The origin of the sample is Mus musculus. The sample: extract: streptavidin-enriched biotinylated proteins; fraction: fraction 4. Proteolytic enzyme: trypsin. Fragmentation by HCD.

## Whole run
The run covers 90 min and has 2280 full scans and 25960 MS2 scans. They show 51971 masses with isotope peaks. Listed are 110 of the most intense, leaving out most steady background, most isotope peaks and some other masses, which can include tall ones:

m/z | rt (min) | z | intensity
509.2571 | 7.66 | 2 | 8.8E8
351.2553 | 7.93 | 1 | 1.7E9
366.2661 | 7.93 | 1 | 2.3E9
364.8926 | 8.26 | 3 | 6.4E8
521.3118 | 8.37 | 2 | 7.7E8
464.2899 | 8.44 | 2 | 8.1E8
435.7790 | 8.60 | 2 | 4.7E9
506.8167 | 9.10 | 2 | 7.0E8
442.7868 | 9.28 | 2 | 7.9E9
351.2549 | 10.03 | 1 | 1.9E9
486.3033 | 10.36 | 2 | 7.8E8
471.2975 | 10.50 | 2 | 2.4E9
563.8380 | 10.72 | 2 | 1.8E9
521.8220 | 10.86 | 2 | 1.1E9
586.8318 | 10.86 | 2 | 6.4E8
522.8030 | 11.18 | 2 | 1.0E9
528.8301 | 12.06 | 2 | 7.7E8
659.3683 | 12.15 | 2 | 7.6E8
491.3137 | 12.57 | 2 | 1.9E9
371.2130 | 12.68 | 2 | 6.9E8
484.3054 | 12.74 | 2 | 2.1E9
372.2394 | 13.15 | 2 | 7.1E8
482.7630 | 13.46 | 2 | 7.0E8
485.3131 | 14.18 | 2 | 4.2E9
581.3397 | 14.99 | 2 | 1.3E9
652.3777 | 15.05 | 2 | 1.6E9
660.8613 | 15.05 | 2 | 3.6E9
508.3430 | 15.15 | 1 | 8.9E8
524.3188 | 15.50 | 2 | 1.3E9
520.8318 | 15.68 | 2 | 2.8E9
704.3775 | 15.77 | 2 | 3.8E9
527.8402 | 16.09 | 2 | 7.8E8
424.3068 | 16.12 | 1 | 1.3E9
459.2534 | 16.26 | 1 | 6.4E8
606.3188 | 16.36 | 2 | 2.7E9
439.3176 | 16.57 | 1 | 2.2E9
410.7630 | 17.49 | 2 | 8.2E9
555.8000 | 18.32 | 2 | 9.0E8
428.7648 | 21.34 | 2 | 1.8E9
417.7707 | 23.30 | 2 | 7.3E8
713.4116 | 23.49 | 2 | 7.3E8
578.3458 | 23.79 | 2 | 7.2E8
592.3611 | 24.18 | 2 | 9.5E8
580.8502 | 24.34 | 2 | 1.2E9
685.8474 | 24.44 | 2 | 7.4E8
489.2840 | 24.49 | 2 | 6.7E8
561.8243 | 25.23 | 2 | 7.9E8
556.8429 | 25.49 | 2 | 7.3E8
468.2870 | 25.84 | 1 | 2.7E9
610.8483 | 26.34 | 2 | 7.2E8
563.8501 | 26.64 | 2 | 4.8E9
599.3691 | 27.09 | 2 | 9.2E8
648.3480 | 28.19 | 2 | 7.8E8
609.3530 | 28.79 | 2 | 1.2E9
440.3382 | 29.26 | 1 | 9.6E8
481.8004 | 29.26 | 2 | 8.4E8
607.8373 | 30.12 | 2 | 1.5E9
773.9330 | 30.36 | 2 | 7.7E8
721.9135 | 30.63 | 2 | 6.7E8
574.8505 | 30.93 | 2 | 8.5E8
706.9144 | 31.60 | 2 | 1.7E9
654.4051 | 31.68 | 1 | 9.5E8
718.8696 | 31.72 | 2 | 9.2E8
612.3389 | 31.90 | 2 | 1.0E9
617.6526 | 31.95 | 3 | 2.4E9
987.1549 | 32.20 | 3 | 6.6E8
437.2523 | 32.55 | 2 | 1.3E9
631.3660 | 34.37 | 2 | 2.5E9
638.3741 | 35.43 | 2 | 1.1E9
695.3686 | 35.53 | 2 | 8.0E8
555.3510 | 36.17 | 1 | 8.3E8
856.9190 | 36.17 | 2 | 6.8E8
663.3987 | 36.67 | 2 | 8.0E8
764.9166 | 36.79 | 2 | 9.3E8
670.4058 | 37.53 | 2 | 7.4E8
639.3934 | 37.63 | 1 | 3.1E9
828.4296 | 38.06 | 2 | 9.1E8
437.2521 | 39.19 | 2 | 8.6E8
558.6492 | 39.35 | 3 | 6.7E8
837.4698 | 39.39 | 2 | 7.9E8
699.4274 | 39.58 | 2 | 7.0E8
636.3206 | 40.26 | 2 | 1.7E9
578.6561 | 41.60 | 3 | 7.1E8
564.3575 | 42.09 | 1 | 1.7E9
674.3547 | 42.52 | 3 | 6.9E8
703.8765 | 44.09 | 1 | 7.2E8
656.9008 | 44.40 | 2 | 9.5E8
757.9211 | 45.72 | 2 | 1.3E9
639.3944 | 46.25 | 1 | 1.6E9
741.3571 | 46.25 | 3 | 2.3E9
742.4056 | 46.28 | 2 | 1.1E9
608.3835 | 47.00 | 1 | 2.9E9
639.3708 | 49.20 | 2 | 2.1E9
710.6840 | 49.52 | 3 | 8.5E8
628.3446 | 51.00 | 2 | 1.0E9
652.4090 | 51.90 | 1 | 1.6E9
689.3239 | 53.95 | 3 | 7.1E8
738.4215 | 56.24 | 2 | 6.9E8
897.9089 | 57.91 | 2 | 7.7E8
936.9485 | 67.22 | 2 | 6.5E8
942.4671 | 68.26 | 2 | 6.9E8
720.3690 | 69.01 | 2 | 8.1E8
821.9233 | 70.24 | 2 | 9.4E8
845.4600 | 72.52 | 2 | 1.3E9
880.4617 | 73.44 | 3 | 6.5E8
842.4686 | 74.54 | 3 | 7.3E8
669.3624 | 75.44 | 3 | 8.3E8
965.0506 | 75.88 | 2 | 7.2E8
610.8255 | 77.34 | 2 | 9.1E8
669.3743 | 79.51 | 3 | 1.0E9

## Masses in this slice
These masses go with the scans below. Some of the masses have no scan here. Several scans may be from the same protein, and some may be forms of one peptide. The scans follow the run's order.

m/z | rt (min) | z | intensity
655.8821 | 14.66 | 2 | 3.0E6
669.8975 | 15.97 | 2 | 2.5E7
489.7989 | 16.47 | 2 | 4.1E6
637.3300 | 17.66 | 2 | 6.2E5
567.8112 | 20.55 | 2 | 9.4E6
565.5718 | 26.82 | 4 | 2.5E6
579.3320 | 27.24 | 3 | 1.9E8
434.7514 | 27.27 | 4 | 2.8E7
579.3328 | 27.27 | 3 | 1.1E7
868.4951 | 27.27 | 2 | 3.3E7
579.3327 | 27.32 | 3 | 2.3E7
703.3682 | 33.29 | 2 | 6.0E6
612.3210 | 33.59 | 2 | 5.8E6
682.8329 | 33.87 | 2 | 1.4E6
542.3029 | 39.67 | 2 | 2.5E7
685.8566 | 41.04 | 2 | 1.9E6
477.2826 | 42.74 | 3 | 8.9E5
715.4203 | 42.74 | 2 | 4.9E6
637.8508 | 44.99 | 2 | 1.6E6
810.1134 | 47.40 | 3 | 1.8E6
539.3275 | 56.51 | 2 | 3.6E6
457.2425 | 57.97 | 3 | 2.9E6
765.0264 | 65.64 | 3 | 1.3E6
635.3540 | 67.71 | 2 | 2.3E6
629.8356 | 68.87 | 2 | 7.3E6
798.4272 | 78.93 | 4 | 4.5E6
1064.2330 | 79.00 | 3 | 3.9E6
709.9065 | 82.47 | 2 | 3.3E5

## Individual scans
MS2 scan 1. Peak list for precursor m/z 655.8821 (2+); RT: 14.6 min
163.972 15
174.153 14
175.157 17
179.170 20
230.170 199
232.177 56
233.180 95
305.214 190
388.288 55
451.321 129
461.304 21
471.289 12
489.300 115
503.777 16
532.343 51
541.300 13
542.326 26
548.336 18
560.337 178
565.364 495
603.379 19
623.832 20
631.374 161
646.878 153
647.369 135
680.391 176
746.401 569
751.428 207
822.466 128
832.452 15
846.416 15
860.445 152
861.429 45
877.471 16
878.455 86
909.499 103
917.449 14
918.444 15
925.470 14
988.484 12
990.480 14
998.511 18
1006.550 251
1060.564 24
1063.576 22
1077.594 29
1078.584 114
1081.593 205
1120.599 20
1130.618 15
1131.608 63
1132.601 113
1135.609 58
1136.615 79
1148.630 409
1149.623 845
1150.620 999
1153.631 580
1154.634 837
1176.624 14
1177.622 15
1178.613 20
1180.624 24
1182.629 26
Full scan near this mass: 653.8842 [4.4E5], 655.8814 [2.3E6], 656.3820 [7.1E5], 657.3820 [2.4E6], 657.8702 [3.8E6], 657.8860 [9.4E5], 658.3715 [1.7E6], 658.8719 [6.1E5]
Explained peaks: {"305.21": "cleaved tag", "451.32": "y1", "461.30": "a2", "471.29": "b2-H2O", "489.30": "b2", "532.34": "a3", "542.33": "b3-H2O", "548.34": "y2-NH3", "560.34": "b3", "565.36": "y2", "603.38": "a4", "631.37": "b4", "646.88": "prec-H2O++", "647.37": "prec-NH3++", "680.39": "y3", "746.40": "b5", "751.43": "y4", "822.47": "y5", "832.45": "a6", "860.45": "b6", "909.50": "y6"}
Likeliest peptide: [TMTpro]-PSAADNK[TMTpro] - 0.99
Protein: Microtubule-associated protein 6 (Map6, Q7TSJ2)

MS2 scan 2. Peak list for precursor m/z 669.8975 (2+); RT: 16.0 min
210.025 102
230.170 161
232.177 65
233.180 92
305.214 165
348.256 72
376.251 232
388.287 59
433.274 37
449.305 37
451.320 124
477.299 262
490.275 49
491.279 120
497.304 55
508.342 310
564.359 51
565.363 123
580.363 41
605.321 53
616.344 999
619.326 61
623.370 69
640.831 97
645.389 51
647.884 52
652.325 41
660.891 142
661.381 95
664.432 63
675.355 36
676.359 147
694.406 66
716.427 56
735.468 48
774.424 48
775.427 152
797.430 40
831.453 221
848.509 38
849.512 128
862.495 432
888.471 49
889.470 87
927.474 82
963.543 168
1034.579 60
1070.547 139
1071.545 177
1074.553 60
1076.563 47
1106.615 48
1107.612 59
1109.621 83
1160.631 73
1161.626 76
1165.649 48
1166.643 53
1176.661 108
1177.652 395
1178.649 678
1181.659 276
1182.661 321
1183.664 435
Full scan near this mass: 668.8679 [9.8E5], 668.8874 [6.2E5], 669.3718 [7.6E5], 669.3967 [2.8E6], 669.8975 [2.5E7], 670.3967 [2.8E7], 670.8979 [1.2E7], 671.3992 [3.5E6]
Explained peaks: {"305.21": "cleaved tag", "348.26": "a1", "376.25": "b1", "449.31": "a2", "451.32": "y1", "477.30": "b2", "508.34": "y2", "623.37": "y3", "645.39": "b4", "660.89": "prec-H2O++", "661.38": "prec-NH3++", "694.41": "y4", "716.43": "b5", "831.45": "b6", "862.50": "y6", "888.47": "b7", "963.54": "y7"}
Likeliest peptide: [TMTpro]-ATPAADGK[TMTpro] - 0.99
Protein: Cell cycle exit and neuronal differentiation protein 1 (Cend1, Q9JKC6)

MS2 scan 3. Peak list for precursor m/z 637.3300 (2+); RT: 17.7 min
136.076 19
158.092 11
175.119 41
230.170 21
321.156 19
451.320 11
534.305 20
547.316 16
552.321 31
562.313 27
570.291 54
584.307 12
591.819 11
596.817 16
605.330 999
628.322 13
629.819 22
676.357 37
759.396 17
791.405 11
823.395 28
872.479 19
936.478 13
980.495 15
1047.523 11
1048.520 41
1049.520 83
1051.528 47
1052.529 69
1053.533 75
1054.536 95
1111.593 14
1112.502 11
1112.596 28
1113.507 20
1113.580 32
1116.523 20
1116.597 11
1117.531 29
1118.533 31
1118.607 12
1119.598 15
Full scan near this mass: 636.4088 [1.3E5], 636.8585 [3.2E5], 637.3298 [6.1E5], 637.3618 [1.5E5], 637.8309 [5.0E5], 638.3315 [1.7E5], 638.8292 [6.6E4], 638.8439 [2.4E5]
Explained peaks: {"136.08": "Imm-Y", "158.09": "y1-NH3", "175.12": "y1", "321.16": "y2-NH3", "534.31": "y4-CH4SO", "547.32": "b3", "605.33": "prec-CH4SO++", "628.32": "prec-H2O++", "676.36": "b4", "759.40": "b5-CH4SO", "791.41": "y7-CH4SO", "823.40": "b5", "872.48": "b6-CH4SO", "936.48": "b6"}
Likeliest peptide: [TMTpro]-NGAEM[Oxidation]LYR - 0.85
Protein: Receptor expression-enhancing protein 5 (Reep5, Q60870)

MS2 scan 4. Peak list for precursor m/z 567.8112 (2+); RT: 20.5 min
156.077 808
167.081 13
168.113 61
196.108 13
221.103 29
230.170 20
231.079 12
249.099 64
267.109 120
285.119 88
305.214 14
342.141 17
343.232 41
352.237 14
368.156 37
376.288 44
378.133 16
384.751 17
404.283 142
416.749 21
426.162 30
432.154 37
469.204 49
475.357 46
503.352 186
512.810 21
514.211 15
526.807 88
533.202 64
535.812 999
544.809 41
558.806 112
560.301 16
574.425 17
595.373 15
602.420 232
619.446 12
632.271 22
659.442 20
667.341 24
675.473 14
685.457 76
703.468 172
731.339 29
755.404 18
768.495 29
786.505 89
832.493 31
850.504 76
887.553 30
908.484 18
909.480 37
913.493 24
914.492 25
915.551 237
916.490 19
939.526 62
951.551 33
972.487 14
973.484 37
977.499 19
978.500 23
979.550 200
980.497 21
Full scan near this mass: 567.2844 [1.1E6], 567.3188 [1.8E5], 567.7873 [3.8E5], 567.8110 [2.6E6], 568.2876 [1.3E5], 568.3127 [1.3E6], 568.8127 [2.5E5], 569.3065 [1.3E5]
Explained peaks: {"156.08": "y1", "267.11": "y2-H2O", "285.12": "y2", "305.21": "cleaved tag", "368.16": "y3-CH4SO", "376.29": "a1", "378.13": "internal TM[Oxidation]E", "404.28": "b1", "432.15": "y3", "469.20": "y4-CH4SO", "475.36": "a2", "503.35": "b2", "533.20": "y4", "535.81": "prec-CH4SO++", "558.81": "prec-H2O++", "574.43": "a3", "602.42": "b3", "632.27": "y5", "667.34": "y6-CH4SO", "675.47": "a4", "685.46": "b4-H2O", "703.47": "b4", "731.34": "y6", "786.51": "b5-CH4SO", "832.49": "b5-H2O", "850.50": "b5", "915.55": "b6-CH4SO", "951.55": "a6", "979.55": "b6"}
Likeliest peptide: [TMTpro]-VVVTM[Oxidation]EH - 0.99
Protein: Succinyl-CoA:3-ketoacid coenzyme A transferase 1, mitochondrial (Oxct1, Q9D0K2) (or a close relative)

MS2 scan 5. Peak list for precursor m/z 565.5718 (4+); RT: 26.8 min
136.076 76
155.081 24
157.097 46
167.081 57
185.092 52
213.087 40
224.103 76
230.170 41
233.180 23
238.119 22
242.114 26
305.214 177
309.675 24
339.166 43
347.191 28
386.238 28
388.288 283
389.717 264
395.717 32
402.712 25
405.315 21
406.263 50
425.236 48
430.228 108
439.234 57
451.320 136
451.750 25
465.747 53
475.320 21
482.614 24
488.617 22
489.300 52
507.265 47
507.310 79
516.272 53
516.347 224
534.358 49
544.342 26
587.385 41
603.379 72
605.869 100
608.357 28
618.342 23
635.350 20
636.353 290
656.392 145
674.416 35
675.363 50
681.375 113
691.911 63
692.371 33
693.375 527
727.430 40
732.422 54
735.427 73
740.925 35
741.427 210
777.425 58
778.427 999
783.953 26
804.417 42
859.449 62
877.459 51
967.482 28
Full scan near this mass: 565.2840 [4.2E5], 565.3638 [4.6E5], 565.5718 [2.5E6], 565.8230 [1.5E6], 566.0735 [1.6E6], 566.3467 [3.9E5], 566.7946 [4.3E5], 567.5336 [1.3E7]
Explained peaks: {"155.08": "internal GP", "157.10": "internal PS-CO", "167.08": "internal PS-H2O", "185.09": "internal PS", "213.09": "internal PD", "224.10": "internal GPS-H2O", "242.11": "internal GPS", "305.21": "cleaved tag", "389.72": "y4++", "406.26": "b1", "451.32": "y1", "489.30": "b2-H2O", "507.31": "b2", "516.35": "internal TK[TMTpro]-H2O", "534.36": "internal TK[TMTpro]", "605.87": "y5++", "608.36": "a3", "618.34": "b3-H2O", "636.35": "b3", "656.39": "y6++", "675.36": "b4-H2O", "681.38": "y3", "691.91": "y7++", "693.38": "b4", "732.42": "b9-H2O++", "735.43": "y8++", "741.43": "b9++", "778.43": "y4", "783.95": "y9++", "859.45": "b6-H2O", "877.46": "b6"}
Likeliest peptide: [TMTpro]-TTEGPSATK[TMTpro]PDDK[TMTpro] - 0.99
Protein: Microtubule-associated protein 6 (Map6, Q7TSJ2)

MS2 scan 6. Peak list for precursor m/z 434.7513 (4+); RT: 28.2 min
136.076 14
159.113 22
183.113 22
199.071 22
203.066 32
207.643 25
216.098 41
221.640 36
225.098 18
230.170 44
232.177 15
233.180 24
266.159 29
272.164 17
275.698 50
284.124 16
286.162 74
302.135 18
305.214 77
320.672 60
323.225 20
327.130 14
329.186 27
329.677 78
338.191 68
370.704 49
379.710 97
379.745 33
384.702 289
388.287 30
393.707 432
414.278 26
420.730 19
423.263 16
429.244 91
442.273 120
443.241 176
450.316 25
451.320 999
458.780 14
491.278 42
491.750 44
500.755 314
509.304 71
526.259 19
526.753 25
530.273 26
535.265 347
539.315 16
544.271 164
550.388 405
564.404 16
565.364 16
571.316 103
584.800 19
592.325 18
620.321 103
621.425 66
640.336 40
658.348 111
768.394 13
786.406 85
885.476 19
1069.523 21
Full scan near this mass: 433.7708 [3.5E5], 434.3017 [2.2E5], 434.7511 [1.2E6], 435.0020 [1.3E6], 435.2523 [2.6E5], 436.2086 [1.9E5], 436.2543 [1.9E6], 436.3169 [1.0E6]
Explained peaks: {"203.07": "internal DS", "216.10": "internal SQ", "221.64": "b1++", "275.70": "y2++", "284.12": "internal VDS-H2O", "286.16": "b2++", "302.14": "internal VDS", "305.21": "cleaved tag", "320.67": "b3-H2O++", "329.68": "b3++", "384.70": "b4-H2O++", "393.71": "b4++", "414.28": "a1", "442.27": "b1", "443.24": "b5++", "451.32": "y1", "491.75": "b6-H2O++", "500.76": "b6++", "535.27": "b7-H2O++", "544.27": "b7++", "550.39": "y2", "571.32": "b2", "584.80": "b8-H2O++", "640.34": "b3-H2O", "658.35": "b3", "768.39": "b4-H2O", "786.41": "b4", "885.48": "b5", "1069.52": "b7-H2O"}
Likeliest peptide: [TMTpro]-HESQVDSVVK[TMTpro] - 0.99
Protein: Receptor expression-enhancing protein 5 (Reep5, Q60870)

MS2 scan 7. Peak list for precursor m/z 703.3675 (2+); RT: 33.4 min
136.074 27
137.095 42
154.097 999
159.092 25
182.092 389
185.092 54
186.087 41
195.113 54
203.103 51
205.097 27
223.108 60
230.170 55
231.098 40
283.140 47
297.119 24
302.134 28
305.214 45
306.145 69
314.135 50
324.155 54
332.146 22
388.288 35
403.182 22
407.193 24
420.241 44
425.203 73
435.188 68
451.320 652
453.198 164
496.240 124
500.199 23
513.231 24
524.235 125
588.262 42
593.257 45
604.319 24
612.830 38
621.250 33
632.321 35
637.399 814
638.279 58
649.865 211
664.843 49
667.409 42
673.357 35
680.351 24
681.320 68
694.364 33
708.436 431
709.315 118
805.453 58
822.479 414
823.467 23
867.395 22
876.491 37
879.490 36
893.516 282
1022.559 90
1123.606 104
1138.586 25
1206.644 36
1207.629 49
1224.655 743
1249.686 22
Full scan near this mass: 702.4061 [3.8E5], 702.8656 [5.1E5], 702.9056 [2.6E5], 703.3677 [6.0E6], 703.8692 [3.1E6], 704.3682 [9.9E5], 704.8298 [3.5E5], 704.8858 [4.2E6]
Explained peaks: -
Likeliest peptide: unassigned

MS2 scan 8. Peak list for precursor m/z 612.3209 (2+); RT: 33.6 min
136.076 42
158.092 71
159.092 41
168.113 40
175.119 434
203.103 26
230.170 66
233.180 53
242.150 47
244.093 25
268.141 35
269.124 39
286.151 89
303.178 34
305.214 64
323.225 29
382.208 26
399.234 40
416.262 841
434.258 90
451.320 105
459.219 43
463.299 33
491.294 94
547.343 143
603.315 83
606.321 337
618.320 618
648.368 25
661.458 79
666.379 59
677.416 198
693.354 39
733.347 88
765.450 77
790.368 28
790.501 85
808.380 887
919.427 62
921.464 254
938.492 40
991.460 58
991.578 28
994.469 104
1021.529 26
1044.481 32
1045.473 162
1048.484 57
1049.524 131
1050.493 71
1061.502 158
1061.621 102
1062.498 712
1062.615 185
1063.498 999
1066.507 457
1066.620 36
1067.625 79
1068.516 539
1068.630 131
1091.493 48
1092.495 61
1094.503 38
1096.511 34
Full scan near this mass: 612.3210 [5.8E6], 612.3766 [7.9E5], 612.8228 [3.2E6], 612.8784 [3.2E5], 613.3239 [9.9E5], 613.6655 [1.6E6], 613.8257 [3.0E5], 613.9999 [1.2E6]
Explained peaks: {"158.09": "y1-NH3", "159.09": "Imm-W", "175.12": "y1", "242.15": "internal LQ", "286.15": "y2-NH3", "303.18": "y2", "305.21": "cleaved tag", "399.23": "y3-NH3", "416.26": "y3", "463.30": "a1", "491.29": "b1", "603.32": "prec-H2O++", "606.32": "b2", "618.32": "y5", "693.35": "b3", "733.35": "y6", "790.37": "b4-H2O", "808.38": "b4", "921.46": "b5", "1021.53": "a6", "1049.52": "b6"}
Likeliest peptide: [TMTpro]-WDSDLQR - 0.99
Protein: GPI-anchor transamidase component PIGT (Pigt, Q8BXQ2)

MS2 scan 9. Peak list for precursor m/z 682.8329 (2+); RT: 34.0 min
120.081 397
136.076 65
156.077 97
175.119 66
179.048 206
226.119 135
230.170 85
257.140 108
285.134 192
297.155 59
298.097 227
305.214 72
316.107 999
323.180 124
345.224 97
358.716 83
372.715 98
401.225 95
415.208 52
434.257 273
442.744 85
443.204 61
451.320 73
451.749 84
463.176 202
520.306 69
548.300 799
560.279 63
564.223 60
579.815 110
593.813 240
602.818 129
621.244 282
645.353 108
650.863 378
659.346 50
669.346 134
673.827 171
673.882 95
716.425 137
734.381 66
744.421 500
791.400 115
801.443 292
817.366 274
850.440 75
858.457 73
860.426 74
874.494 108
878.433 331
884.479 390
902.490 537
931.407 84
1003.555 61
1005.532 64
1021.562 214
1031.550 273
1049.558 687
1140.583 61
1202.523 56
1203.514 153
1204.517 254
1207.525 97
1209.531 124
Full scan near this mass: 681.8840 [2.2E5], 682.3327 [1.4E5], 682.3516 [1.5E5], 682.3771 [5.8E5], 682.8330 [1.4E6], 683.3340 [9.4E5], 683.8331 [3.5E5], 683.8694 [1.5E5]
Explained peaks: {"120.08": "Imm-F", "179.05": "y1", "257.14": "internal FH-CO", "285.13": "internal FH", "298.10": "y2-H2O", "305.21": "cleaved tag", "316.11": "y2", "434.26": "b1", "443.20": "internal GTFH", "463.18": "y3", "520.31": "a2", "548.30": "b2", "564.22": "y4", "593.81": "b8++", "621.24": "y5", "645.35": "b3", "673.83": "prec-H2O++", "716.43": "a4", "744.42": "b4", "801.44": "b5", "817.37": "y7", "874.49": "a6", "884.48": "b6-H2O", "902.49": "b6", "931.41": "y8", "1021.56": "a7", "1031.55": "b7-H2O", "1049.56": "b7"}
Likeliest peptide: [TMTpro]-ENPVGTFHC[Carbamidomethyl] - 0.99
Protein: Tyrosine-protein phosphatase non-receptor type 9 (Ptpn9, O35239)

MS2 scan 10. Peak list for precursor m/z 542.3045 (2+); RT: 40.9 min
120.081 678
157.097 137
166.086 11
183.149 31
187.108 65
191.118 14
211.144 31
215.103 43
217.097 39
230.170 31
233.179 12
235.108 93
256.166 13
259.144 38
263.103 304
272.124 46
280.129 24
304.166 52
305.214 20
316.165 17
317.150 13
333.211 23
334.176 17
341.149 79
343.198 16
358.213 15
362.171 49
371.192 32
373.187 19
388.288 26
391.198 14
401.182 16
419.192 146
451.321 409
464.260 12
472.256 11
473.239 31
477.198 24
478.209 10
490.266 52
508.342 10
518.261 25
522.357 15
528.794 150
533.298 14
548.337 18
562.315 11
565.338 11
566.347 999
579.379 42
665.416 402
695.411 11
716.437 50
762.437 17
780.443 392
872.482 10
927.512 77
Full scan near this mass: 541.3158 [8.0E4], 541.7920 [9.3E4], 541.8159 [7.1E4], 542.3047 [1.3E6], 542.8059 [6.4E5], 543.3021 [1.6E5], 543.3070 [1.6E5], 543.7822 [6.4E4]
Explained peaks: {"120.08": "Imm-F", "157.10": "b2", "187.11": "internal DV-CO", "215.10": "internal DV", "235.11": "internal FD-CO", "263.10": "internal FD", "304.17": "b3", "305.21": "cleaved tag", "362.17": "internal VFD", "391.20": "a4", "401.18": "b4-H2O", "419.19": "b4", "451.32": "y1", "464.26": "y5++", "477.20": "internal FDVD", "490.27": "a5", "518.26": "b5", "533.30": "prec-H2O++", "548.34": "y2-H2O", "566.35": "y2", "665.42": "y3", "762.44": "y4-H2O", "780.44": "y4", "927.51": "y5"}
Likeliest peptide: GVFDVDK[TMTpro] - 0.98
Protein: Succinyl-CoA:3-ketoacid coenzyme A transferase 1, mitochondrial (Oxct1, Q9D0K2)

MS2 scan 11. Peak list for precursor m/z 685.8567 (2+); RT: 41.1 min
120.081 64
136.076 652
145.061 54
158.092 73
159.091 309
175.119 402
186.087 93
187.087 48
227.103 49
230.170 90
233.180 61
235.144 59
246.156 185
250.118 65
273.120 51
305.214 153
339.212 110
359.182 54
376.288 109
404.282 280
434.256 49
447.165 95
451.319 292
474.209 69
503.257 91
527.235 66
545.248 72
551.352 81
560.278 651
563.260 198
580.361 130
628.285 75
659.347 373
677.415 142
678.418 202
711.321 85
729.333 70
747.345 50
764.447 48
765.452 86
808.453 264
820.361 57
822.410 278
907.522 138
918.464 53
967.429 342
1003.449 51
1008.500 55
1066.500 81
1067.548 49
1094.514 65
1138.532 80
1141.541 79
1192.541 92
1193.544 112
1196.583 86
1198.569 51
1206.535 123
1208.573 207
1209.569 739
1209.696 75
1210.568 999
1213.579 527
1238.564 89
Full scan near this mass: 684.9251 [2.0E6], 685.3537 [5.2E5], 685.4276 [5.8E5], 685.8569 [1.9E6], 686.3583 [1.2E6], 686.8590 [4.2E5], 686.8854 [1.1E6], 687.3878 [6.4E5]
Explained peaks: {"120.08": "Imm-F", "158.09": "y1-NH3", "175.12": "y1", "305.21": "cleaved tag", "376.29": "a1", "404.28": "b1", "447.17": "y3-NH3", "545.25": "y4-H2O", "551.35": "b2", "563.26": "y4", "808.45": "b4", "820.36": "y6", "907.52": "b5", "967.43": "y7", "1067.55": "b6", "1196.58": "b7"}
Likeliest peptide: [TMTpro]-VFQEVC[Carbamidomethyl]ER - 0.99
Protein: Rho family-interacting cell polarization regulator 1 (Ripor1, Q68FE6)

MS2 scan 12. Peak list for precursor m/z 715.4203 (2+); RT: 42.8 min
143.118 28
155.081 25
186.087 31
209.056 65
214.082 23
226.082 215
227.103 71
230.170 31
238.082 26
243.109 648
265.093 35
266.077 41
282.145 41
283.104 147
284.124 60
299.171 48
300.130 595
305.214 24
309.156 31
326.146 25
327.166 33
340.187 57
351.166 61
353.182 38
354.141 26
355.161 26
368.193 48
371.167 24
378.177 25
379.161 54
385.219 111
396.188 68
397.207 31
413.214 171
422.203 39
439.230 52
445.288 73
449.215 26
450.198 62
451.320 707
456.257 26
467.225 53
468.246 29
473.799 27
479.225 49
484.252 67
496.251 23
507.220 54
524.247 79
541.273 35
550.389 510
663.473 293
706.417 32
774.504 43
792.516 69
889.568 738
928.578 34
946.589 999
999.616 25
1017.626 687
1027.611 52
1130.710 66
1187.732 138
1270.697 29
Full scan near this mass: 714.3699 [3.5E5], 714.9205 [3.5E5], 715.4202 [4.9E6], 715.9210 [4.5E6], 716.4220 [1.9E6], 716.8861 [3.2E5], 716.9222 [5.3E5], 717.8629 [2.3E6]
Explained peaks: {"155.08": "internal GP", "186.09": "internal QG", "226.08": "b2-NH3", "227.10": "internal PE", "243.11": "b2", "283.10": "b3-NH3", "284.12": "internal GPE", "299.17": "internal QGL", "300.13": "b3", "305.21": "cleaved tag", "340.19": "internal PEL", "355.16": "internal AGPE", "385.22": "a4", "396.19": "b4-NH3", "397.21": "internal GPEL", "413.21": "b4", "445.29": "y5++", "451.32": "y1", "456.26": "a5", "467.23": "b5-NH3", "473.80": "y6++", "484.25": "b5", "524.25": "b6-NH3", "541.27": "b6", "550.39": "y2", "663.47": "y3", "706.42": "prec-H2O++", "774.50": "y4-H2O", "792.52": "y4", "889.57": "y5", "928.58": "y6-H2O", "946.59": "y6", "999.62": "y7-H2O", "1017.63": "y7", "1130.71": "y8", "1187.73": "y9"}
Likeliest peptide: NQGLAGPELVK[TMTpro] - 0.99
Protein: Microtubule-associated protein 6 (Map6, Q7TSJ2)

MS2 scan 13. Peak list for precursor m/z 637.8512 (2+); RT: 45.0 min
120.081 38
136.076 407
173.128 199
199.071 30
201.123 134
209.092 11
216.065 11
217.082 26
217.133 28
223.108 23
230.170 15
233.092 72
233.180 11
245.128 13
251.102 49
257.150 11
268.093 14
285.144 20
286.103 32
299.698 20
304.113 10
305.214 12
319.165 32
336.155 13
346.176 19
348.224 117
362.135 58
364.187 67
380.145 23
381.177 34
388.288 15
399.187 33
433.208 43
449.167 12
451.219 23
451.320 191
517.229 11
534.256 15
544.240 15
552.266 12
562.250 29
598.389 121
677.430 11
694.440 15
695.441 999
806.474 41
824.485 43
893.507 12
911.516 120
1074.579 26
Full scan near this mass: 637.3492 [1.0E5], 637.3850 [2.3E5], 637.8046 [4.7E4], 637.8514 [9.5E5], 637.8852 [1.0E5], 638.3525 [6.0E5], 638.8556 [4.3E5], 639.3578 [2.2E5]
Explained peaks: {"120.08": "Imm-F", "136.08": "Imm-Y", "173.13": "a2", "199.07": "internal SE-H2O", "201.12": "b2", "217.08": "internal SE", "217.13": "internal PF-CO", "223.11": "internal YS-CO", "233.09": "internal YS-H2O", "245.13": "internal PF", "251.10": "internal YS", "305.21": "cleaved tag", "346.18": "b3-H2O", "362.14": "internal YSE-H2O", "364.19": "b3", "380.15": "internal YSE", "433.21": "b4-H2O", "451.22": "b4", "451.32": "y1", "562.25": "b5-H2O", "598.39": "y2", "677.43": "y3-H2O", "695.44": "y3", "806.47": "y4-H2O", "824.49": "y4", "893.51": "y5-H2O", "911.52": "y5", "1074.58": "y6"}
Likeliest peptide: SLYSEPFK[TMTpro] - 0.99
Protein: Microtubule-associated protein 6 (Map6, Q7TSJ2)

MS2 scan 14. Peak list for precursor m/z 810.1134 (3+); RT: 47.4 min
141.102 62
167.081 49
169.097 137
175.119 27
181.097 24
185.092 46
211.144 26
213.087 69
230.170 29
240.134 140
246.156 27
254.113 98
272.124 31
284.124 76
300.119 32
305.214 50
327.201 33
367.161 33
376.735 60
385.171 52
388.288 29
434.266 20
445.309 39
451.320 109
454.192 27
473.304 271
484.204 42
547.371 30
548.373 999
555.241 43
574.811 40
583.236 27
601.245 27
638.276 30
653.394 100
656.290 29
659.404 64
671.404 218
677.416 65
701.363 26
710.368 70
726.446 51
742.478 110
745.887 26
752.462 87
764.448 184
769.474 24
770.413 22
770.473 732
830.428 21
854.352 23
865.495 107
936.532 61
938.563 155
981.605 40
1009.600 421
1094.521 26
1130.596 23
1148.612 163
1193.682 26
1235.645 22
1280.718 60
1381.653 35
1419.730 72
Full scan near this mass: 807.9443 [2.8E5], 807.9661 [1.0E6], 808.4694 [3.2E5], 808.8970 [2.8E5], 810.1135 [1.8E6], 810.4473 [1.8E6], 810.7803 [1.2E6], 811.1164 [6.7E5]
Explained peaks: {"141.10": "internal AP-CO", "167.08": "internal PS-H2O", "169.10": "internal AP", "185.09": "internal PS", "213.09": "internal PD", "240.13": "internal PAA", "254.11": "internal PSS-H2O", "272.12": "internal PSS", "284.12": "internal PDA", "300.12": "internal SPD", "305.21": "cleaved tag", "385.17": "internal PDAT", "445.31": "a2", "451.32": "y1", "473.30": "b2", "484.20": "internal PSSPD", "548.37": "y2", "555.24": "internal PSSPDA", "574.81": "y8++", "601.25": "internal PDATSE", "653.39": "b4-H2O", "659.40": "y3-H2O", "671.40": "b4", "677.42": "y3", "701.36": "y11-H2O++", "710.37": "y11++", "742.48": "a5", "745.89": "y12++", "752.46": "b5-H2O", "764.45": "y4", "770.47": "b5", "865.50": "y5", "936.53": "y6", "938.56": "b7", "981.61": "a8", "1009.60": "b8", "1130.60": "y8-H2O", "1148.61": "y8", "1193.68": "b10", "1235.65": "y9", "1280.72": "b11", "1419.73": "y11"}
Likeliest peptide: [TMTpro]-PAPTVPAAPSSPDATSEPK[TMTpro] - 0.99
Protein: Cell cycle exit and neuronal differentiation protein 1 (Cend1, Q9JKC6)

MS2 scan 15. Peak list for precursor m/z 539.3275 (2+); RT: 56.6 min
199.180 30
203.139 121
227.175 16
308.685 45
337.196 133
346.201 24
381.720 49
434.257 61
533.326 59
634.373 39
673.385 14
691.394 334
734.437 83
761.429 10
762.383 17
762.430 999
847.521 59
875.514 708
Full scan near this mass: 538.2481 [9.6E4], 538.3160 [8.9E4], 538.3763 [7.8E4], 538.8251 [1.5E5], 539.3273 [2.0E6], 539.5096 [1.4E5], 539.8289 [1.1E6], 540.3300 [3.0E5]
Explained peaks: {"199.18": "internal LI-CO", "203.14": "y2", "227.18": "internal LI", "434.26": "b1", "533.33": "b2", "634.37": "b3", "673.39": "b4-H2O", "691.39": "b4", "734.44": "a5", "762.43": "b5", "847.52": "a6", "875.51": "b6"}
Likeliest peptide: [TMTpro]-EVTGALIA - 0.99
Protein: Nuclear pore complex protein Nup155 (Nup155, Q99P88)

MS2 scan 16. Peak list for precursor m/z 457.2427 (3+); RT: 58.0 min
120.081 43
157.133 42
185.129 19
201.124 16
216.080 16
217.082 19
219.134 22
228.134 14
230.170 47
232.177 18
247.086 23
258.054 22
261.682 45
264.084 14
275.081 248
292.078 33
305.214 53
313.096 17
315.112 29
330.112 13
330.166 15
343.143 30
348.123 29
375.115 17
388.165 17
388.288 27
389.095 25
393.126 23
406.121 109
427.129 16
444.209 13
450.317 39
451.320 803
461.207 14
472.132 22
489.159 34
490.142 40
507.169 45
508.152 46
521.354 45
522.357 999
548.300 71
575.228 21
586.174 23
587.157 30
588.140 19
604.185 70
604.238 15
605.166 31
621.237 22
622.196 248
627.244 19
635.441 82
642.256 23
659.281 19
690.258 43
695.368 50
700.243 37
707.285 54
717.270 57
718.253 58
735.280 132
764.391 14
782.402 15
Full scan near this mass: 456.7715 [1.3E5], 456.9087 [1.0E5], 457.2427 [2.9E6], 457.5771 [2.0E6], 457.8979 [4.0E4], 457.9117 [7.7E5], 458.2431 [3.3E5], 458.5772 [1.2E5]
Explained peaks: {"157.13": "internal LA-CO", "185.13": "internal LA", "217.08": "internal TD", "247.09": "a2", "258.05": "b2-NH3", "261.68": "y2++", "264.08": "internal C[Carbamidomethyl]M-CO", "275.08": "b2", "292.08": "internal C[Carbamidomethyl]M", "305.21": "cleaved tag", "330.11": "internal MTD-H2O", "330.17": "internal TDL", "348.12": "internal MTD", "375.12": "internal C[Carbamidomethyl]MT-H2O", "389.10": "b3-NH3", "393.13": "internal C[Carbamidomethyl]MT", "406.12": "b3", "451.32": "y1", "461.21": "internal MTDL", "489.16": "b4-H2O", "490.14": "b4-NH3", "507.17": "b4", "508.15": "internal C[Carbamidomethyl]MTD", "522.36": "y2", "604.19": "b5-H2O", "605.17": "b5-NH3", "622.20": "b5", "635.44": "y3", "707.29": "a6", "717.27": "b6-H2O", "718.25": "b6-NH3", "735.28": "b6"}
Likeliest peptide: NC[Carbamidomethyl]MTDLLAK[TMTpro] - 0.99
Protein: Receptor expression-enhancing protein 5 (Reep5, Q60870)

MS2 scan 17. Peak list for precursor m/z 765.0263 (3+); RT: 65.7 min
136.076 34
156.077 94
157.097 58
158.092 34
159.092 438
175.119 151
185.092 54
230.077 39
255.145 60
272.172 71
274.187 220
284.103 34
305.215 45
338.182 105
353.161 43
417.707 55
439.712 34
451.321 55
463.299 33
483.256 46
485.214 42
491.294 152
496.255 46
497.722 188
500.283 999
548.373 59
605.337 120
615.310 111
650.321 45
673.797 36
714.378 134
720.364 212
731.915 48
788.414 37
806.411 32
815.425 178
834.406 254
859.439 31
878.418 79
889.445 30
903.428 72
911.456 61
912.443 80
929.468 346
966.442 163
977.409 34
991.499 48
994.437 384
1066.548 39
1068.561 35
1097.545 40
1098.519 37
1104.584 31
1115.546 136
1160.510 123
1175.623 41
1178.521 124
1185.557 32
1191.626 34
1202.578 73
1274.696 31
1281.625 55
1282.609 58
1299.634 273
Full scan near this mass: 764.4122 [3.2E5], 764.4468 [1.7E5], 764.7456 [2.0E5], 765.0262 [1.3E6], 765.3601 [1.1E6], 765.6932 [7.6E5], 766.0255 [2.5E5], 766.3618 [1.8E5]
Explained peaks: {"157.10": "internal PS-CO", "158.09": "y1-NH3", "159.09": "Imm-W", "175.12": "y1", "185.09": "internal PS", "230.08": "internal ND", "274.19": "y2", "305.22": "cleaved tag", "463.30": "a1", "483.26": "y4-NH3", "485.21": "internal PSWN", "491.29": "b1", "500.28": "y4", "605.34": "b2", "615.31": "y5", "650.32": "y11++", "714.38": "y6", "720.36": "b3", "806.41": "a4", "815.43": "y7", "834.41": "b4", "911.46": "y8-H2O", "912.44": "y8-NH3", "929.47": "y8", "966.44": "a5", "977.41": "b5-NH3", "994.44": "b5", "1097.55": "y9-H2O", "1098.52": "y9-NH3", "1115.55": "y9", "1160.51": "b7-H2O", "1178.52": "b7", "1185.56": "y10-NH3", "1202.58": "y10", "1281.63": "y11-H2O", "1282.61": "y11-NH3", "1299.63": "y11"}
Likeliest peptide: [TMTpro]-WNDNC[Carbamidomethyl]PSWNTVDPEVR - 0.99
Protein: Calpain-2 catalytic subunit (Capn2, O08529)

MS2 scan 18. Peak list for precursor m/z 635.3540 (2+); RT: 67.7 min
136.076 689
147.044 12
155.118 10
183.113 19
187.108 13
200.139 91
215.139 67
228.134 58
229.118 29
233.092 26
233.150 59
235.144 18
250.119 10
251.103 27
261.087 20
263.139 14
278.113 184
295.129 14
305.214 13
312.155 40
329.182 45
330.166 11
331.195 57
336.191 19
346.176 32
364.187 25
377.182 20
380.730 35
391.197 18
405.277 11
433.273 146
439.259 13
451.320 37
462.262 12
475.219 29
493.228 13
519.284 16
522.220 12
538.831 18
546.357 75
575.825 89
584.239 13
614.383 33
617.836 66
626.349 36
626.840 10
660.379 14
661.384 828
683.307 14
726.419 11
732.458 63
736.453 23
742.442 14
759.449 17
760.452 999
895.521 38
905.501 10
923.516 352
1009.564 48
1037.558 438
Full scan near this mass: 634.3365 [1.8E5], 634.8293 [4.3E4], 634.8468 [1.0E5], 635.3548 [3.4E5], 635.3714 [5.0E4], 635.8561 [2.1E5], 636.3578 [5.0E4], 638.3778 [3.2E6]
Explained peaks: {"136.08": "Imm-Y", "200.14": "internal NL-CO", "215.14": "y2-H2O", "228.13": "internal NL", "229.12": "internal LD", "233.15": "y2", "235.14": "internal VY-CO", "250.12": "internal YN-CO", "263.14": "internal VY", "278.11": "internal YN", "305.21": "cleaved tag", "329.18": "y3-H2O", "330.17": "y3-NH3", "377.18": "internal VYN", "391.20": "internal YNL", "405.28": "a1", "433.27": "b1", "493.23": "y4-NH3", "546.36": "b2", "626.35": "prec-H2O++", "626.84": "prec-NH3++", "661.38": "b3", "732.46": "a4", "742.44": "b4-H2O", "760.45": "b4", "895.52": "a5", "905.50": "b5-H2O", "923.52": "b5", "1009.56": "a6", "1037.56": "b6"}
Likeliest peptide: [TMTpro]-QLDVYNLT - 0.99
Protein: Kinesin-like protein KIF3A (Kif3a, P28741)

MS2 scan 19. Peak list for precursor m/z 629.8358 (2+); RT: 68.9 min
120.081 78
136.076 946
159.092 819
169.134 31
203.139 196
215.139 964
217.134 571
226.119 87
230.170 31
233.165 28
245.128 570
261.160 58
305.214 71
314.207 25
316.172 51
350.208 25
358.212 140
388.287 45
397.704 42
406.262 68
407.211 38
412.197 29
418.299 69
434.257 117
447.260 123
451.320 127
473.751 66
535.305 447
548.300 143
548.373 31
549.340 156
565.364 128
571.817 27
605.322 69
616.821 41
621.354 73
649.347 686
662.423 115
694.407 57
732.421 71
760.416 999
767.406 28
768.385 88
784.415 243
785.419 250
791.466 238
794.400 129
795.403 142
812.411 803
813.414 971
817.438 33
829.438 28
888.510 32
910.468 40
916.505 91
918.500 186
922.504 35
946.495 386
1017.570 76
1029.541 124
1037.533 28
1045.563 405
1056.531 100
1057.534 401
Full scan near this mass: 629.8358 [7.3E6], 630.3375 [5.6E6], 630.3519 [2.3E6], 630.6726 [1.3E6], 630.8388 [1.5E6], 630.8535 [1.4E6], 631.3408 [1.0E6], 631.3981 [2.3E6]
Explained peaks: {"120.08": "Imm-F", "136.08": "Imm-Y", "203.14": "y2", "305.21": "cleaved tag", "350.21": "y3", "358.21": "internal PFL", "406.26": "a1", "434.26": "b1", "447.26": "y4", "548.30": "b2", "621.35": "a3", "649.35": "b3", "784.42": "a4", "794.40": "b4-H2O", "812.41": "b4", "1056.53": "b6"}
Likeliest peptide: [TMTpro]-ENTYPFLA - 0.98
Protein: FAS-associated factor 2 (Faf2, Q3TDN2)

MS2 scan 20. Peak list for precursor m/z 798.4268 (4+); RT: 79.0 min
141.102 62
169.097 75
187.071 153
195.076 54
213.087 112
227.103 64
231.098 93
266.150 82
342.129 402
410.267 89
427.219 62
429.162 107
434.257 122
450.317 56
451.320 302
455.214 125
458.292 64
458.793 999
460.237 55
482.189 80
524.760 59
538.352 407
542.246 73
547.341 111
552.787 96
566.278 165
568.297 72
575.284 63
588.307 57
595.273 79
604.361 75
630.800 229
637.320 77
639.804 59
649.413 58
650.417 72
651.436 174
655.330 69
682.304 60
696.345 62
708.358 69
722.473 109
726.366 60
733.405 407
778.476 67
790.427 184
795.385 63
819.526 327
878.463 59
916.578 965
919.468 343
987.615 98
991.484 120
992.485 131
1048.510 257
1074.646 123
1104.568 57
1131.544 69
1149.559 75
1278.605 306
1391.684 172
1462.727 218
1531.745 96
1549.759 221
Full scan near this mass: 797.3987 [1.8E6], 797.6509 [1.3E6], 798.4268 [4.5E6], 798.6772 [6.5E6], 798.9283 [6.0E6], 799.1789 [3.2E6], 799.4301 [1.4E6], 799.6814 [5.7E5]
Explained peaks: {"141.10": "internal AP-CO", "169.10": "internal AP", "187.07": "internal GE", "213.09": "internal ET-H2O", "227.10": "internal PE", "231.10": "internal ET", "266.15": "internal APP", "342.13": "internal PED", "410.27": "y5++", "429.16": "internal SPED", "434.26": "b1", "451.32": "y1", "455.21": "internal PEDL", "458.79": "y6++", "538.35": "y2", "547.34": "b2", "568.30": "internal PEDLL", "604.36": "b3", "651.44": "y3", "655.33": "internal PEDLLS", "722.47": "y4", "733.41": "b4", "790.43": "b5", "819.53": "y5", "916.58": "y6", "919.47": "b6", "987.62": "y7", "1048.51": "b7", "1074.65": "y8", "1131.54": "b8-H2O", "1149.56": "b8", "1278.61": "b9", "1391.68": "b10", "1462.73": "b11", "1531.75": "b12-H2O", "1549.76": "b12"}
Likeliest peptide: [TMTpro]-ELGEGEETELASPEDLLSAPPALSK[TMTpro] - 0.99
Protein: Reticulophagy regulator 2 (Retreg2, Q6NS82)

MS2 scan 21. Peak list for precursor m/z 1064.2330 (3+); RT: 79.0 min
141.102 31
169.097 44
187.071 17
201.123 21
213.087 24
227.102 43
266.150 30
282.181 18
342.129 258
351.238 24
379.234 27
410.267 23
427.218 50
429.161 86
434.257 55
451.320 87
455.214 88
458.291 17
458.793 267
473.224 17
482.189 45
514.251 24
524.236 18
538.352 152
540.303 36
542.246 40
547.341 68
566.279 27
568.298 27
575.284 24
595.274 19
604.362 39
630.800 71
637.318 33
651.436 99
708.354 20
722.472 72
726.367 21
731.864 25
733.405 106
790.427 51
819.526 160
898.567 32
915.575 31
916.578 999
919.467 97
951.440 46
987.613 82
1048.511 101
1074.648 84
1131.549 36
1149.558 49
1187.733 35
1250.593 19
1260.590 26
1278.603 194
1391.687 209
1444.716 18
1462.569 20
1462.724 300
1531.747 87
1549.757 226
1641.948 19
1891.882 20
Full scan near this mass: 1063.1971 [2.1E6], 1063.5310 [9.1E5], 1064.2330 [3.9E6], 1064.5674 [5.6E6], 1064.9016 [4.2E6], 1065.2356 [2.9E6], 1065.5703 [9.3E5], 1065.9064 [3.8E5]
The same neutral mass as scan 20, at another charge and at about the same time. Shared peaks include scan 20's y3, y4, y5, y5++, y6, y6++, y7 and y8.
Explained peaks: {"141.10": "internal AP-CO", "169.10": "internal AP", "187.07": "internal GE", "201.12": "internal LS", "227.10": "internal PE", "266.15": "internal APP", "282.18": "internal PAL", "342.13": "internal PED", "379.23": "internal PPAL", "410.27": "y5++", "429.16": "internal SPED", "434.26": "b1", "451.32": "y1", "455.21": "internal PEDL", "458.79": "y6++", "473.22": "internal ETEL", "538.35": "y2", "547.34": "b2", "568.30": "internal PEDLL", "604.36": "b3", "651.44": "y3", "722.47": "y4", "733.41": "b4", "790.43": "b5", "819.53": "y5", "898.57": "y6-H2O", "916.58": "y6", "919.47": "b6", "987.61": "y7", "1048.51": "b7", "1074.65": "y8", "1131.55": "b8-H2O", "1149.56": "b8", "1187.73": "y9", "1260.59": "b9-H2O", "1278.60": "b9", "1391.69": "b10", "1444.72": "b11-H2O", "1462.72": "b11", "1531.75": "b12-H2O", "1549.76": "b12", "1641.95": "y13"}
Likeliest peptide: [TMTpro]-ELGEGEETELASPEDLLSAPPALSK[TMTpro] - 0.99
Protein: Reticulophagy regulator 2 (Retreg2, Q6NS82)

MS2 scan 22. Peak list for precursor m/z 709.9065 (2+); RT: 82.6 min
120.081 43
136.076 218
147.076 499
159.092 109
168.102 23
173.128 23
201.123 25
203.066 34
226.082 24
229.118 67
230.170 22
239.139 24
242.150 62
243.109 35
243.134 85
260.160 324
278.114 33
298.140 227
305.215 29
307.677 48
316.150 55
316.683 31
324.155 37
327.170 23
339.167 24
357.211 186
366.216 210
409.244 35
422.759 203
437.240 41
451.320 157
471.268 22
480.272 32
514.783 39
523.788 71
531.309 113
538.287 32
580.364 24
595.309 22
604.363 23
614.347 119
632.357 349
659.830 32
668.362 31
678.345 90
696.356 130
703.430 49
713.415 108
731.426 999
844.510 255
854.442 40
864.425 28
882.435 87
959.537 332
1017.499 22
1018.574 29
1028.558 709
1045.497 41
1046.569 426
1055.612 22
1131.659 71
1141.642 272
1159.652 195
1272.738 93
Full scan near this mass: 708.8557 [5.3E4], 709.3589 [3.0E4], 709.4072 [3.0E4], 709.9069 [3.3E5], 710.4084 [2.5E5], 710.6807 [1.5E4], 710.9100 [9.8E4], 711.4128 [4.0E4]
Explained peaks: {"147.08": "y1", "173.13": "internal TV-CO", "201.12": "internal TV", "203.07": "internal DS", "229.12": "internal ID", "242.15": "y2-H2O", "243.13": "y2-NH3", "260.16": "y2", "298.14": "internal IDS-H2O", "305.22": "cleaved tag", "316.15": "internal IDS", "531.31": "b2", "604.36": "a3", "614.35": "b3-H2O", "632.36": "b3", "703.43": "a4", "713.42": "b4-H2O", "731.43": "b4", "844.51": "b5", "959.54": "b6", "1018.57": "a7", "1028.56": "b7-H2O", "1046.57": "b7", "1131.66": "a8", "1141.64": "b8-H2O", "1159.65": "b8", "1272.74": "b9"}
Likeliest peptide: [TMTpro]-PETVIDSLLQ - 0.99
Protein: Kinesin-like protein KIF3A (Kif3a, P28741)

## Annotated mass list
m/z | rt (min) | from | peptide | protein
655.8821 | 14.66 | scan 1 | [TMTpro]-PSAADNK[TMTpro] | Map6
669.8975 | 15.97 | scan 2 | [TMTpro]-ATPAADGK[TMTpro] | Cend1
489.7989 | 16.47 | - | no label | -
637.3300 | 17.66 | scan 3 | [TMTpro]-NGAEM[Oxidation]LYR | Reep5
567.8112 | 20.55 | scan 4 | [TMTpro]-VVVTM[Oxidation]EH | Oxct1 (or a close relative)
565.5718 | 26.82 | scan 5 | [TMTpro]-TTEGPSATK[TMTpro]PDDK[TMTpro] | Map6
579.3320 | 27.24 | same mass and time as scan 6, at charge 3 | [TMTpro]-HESQVDSVVK[TMTpro] | Reep5
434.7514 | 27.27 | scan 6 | [TMTpro]-HESQVDSVVK[TMTpro] | Reep5
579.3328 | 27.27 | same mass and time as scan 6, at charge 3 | [TMTpro]-HESQVDSVVK[TMTpro] | Reep5
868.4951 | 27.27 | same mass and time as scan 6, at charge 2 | [TMTpro]-HESQVDSVVK[TMTpro] | Reep5
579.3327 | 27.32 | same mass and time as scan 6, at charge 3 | [TMTpro]-HESQVDSVVK[TMTpro] | Reep5
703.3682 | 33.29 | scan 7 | no label | -
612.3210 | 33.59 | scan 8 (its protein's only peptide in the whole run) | [TMTpro]-WDSDLQR | Pigt (rests on one peptide)
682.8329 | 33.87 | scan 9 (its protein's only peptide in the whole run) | [TMTpro]-ENPVGTFHC[Carbamidomethyl] | Ptpn9 (rests on one peptide)
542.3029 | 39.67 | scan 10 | GVFDVDK[TMTpro] | Oxct1
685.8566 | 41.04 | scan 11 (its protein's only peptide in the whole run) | [TMTpro]-VFQEVC[Carbamidomethyl]ER | Ripor1 (rests on one peptide)
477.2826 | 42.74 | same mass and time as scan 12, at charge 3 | NQGLAGPELVK[TMTpro] | Map6
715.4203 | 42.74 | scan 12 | NQGLAGPELVK[TMTpro] | Map6
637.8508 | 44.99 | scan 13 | SLYSEPFK[TMTpro] | Map6
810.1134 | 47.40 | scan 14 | [TMTpro]-PAPTVPAAPSSPDATSEPK[TMTpro] | Cend1
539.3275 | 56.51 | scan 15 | [TMTpro]-EVTGALIA | Nup155
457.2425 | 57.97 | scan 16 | NC[Carbamidomethyl]MTDLLAK[TMTpro] | Reep5
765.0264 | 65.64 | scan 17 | [TMTpro]-WNDNC[Carbamidomethyl]PSWNTVDPEVR | Capn2
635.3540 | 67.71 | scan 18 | [TMTpro]-QLDVYNLT | Kif3a
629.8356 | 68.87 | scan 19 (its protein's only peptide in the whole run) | [TMTpro]-ENTYPFLA | Faf2 (rests on one peptide)
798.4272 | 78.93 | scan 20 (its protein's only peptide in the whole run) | [TMTpro]-ELGEGEETELASPEDLLSAPPALSK[TMTpro] | Retreg2 (rests on one peptide)
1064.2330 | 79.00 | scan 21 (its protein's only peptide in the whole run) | [TMTpro]-ELGEGEETELASPEDLLSAPPALSK[TMTpro] | Retreg2 (rests on one peptide)
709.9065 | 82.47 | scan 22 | [TMTpro]-PETVIDSLLQ | Kif3a

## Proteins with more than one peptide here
- Scans 1, 5, 12 and 13: 4 peptides of Microtubule-associated protein 6 (Map6, Q7TSJ2). These scans cover residues 476-482, 491-498, 541-553 and 762-772 of its 906 residues.
- Scans 2 and 14: 2 peptides of Cell cycle exit and neuronal differentiation protein 1 (Cend1, Q9JKC6). These scans cover residues 26-33 and 80-98 of its 149 residues.
- Scans 3, 6 and 16: 3 peptides of Receptor expression-enhancing protein 5 (Reep5, Q60870). These scans cover residues 13-21, 127-134 and 144-153 of its 185 residues.
- Scans 4 and 10: 2 peptides of Succinyl-CoA:3-ketoacid coenzyme A transferase 1, mitochondrial (Oxct1, Q9D0K2). These scans cover residues 437-443 and 474-480 of its 520 residues. 1 of the peptides could also come from a close relative.
- Scans 18 and 22: 2 peptides of Kinesin-like protein KIF3A (Kif3a, P28741). These scans cover residues 73-80 and 692-701 of its 701 residues.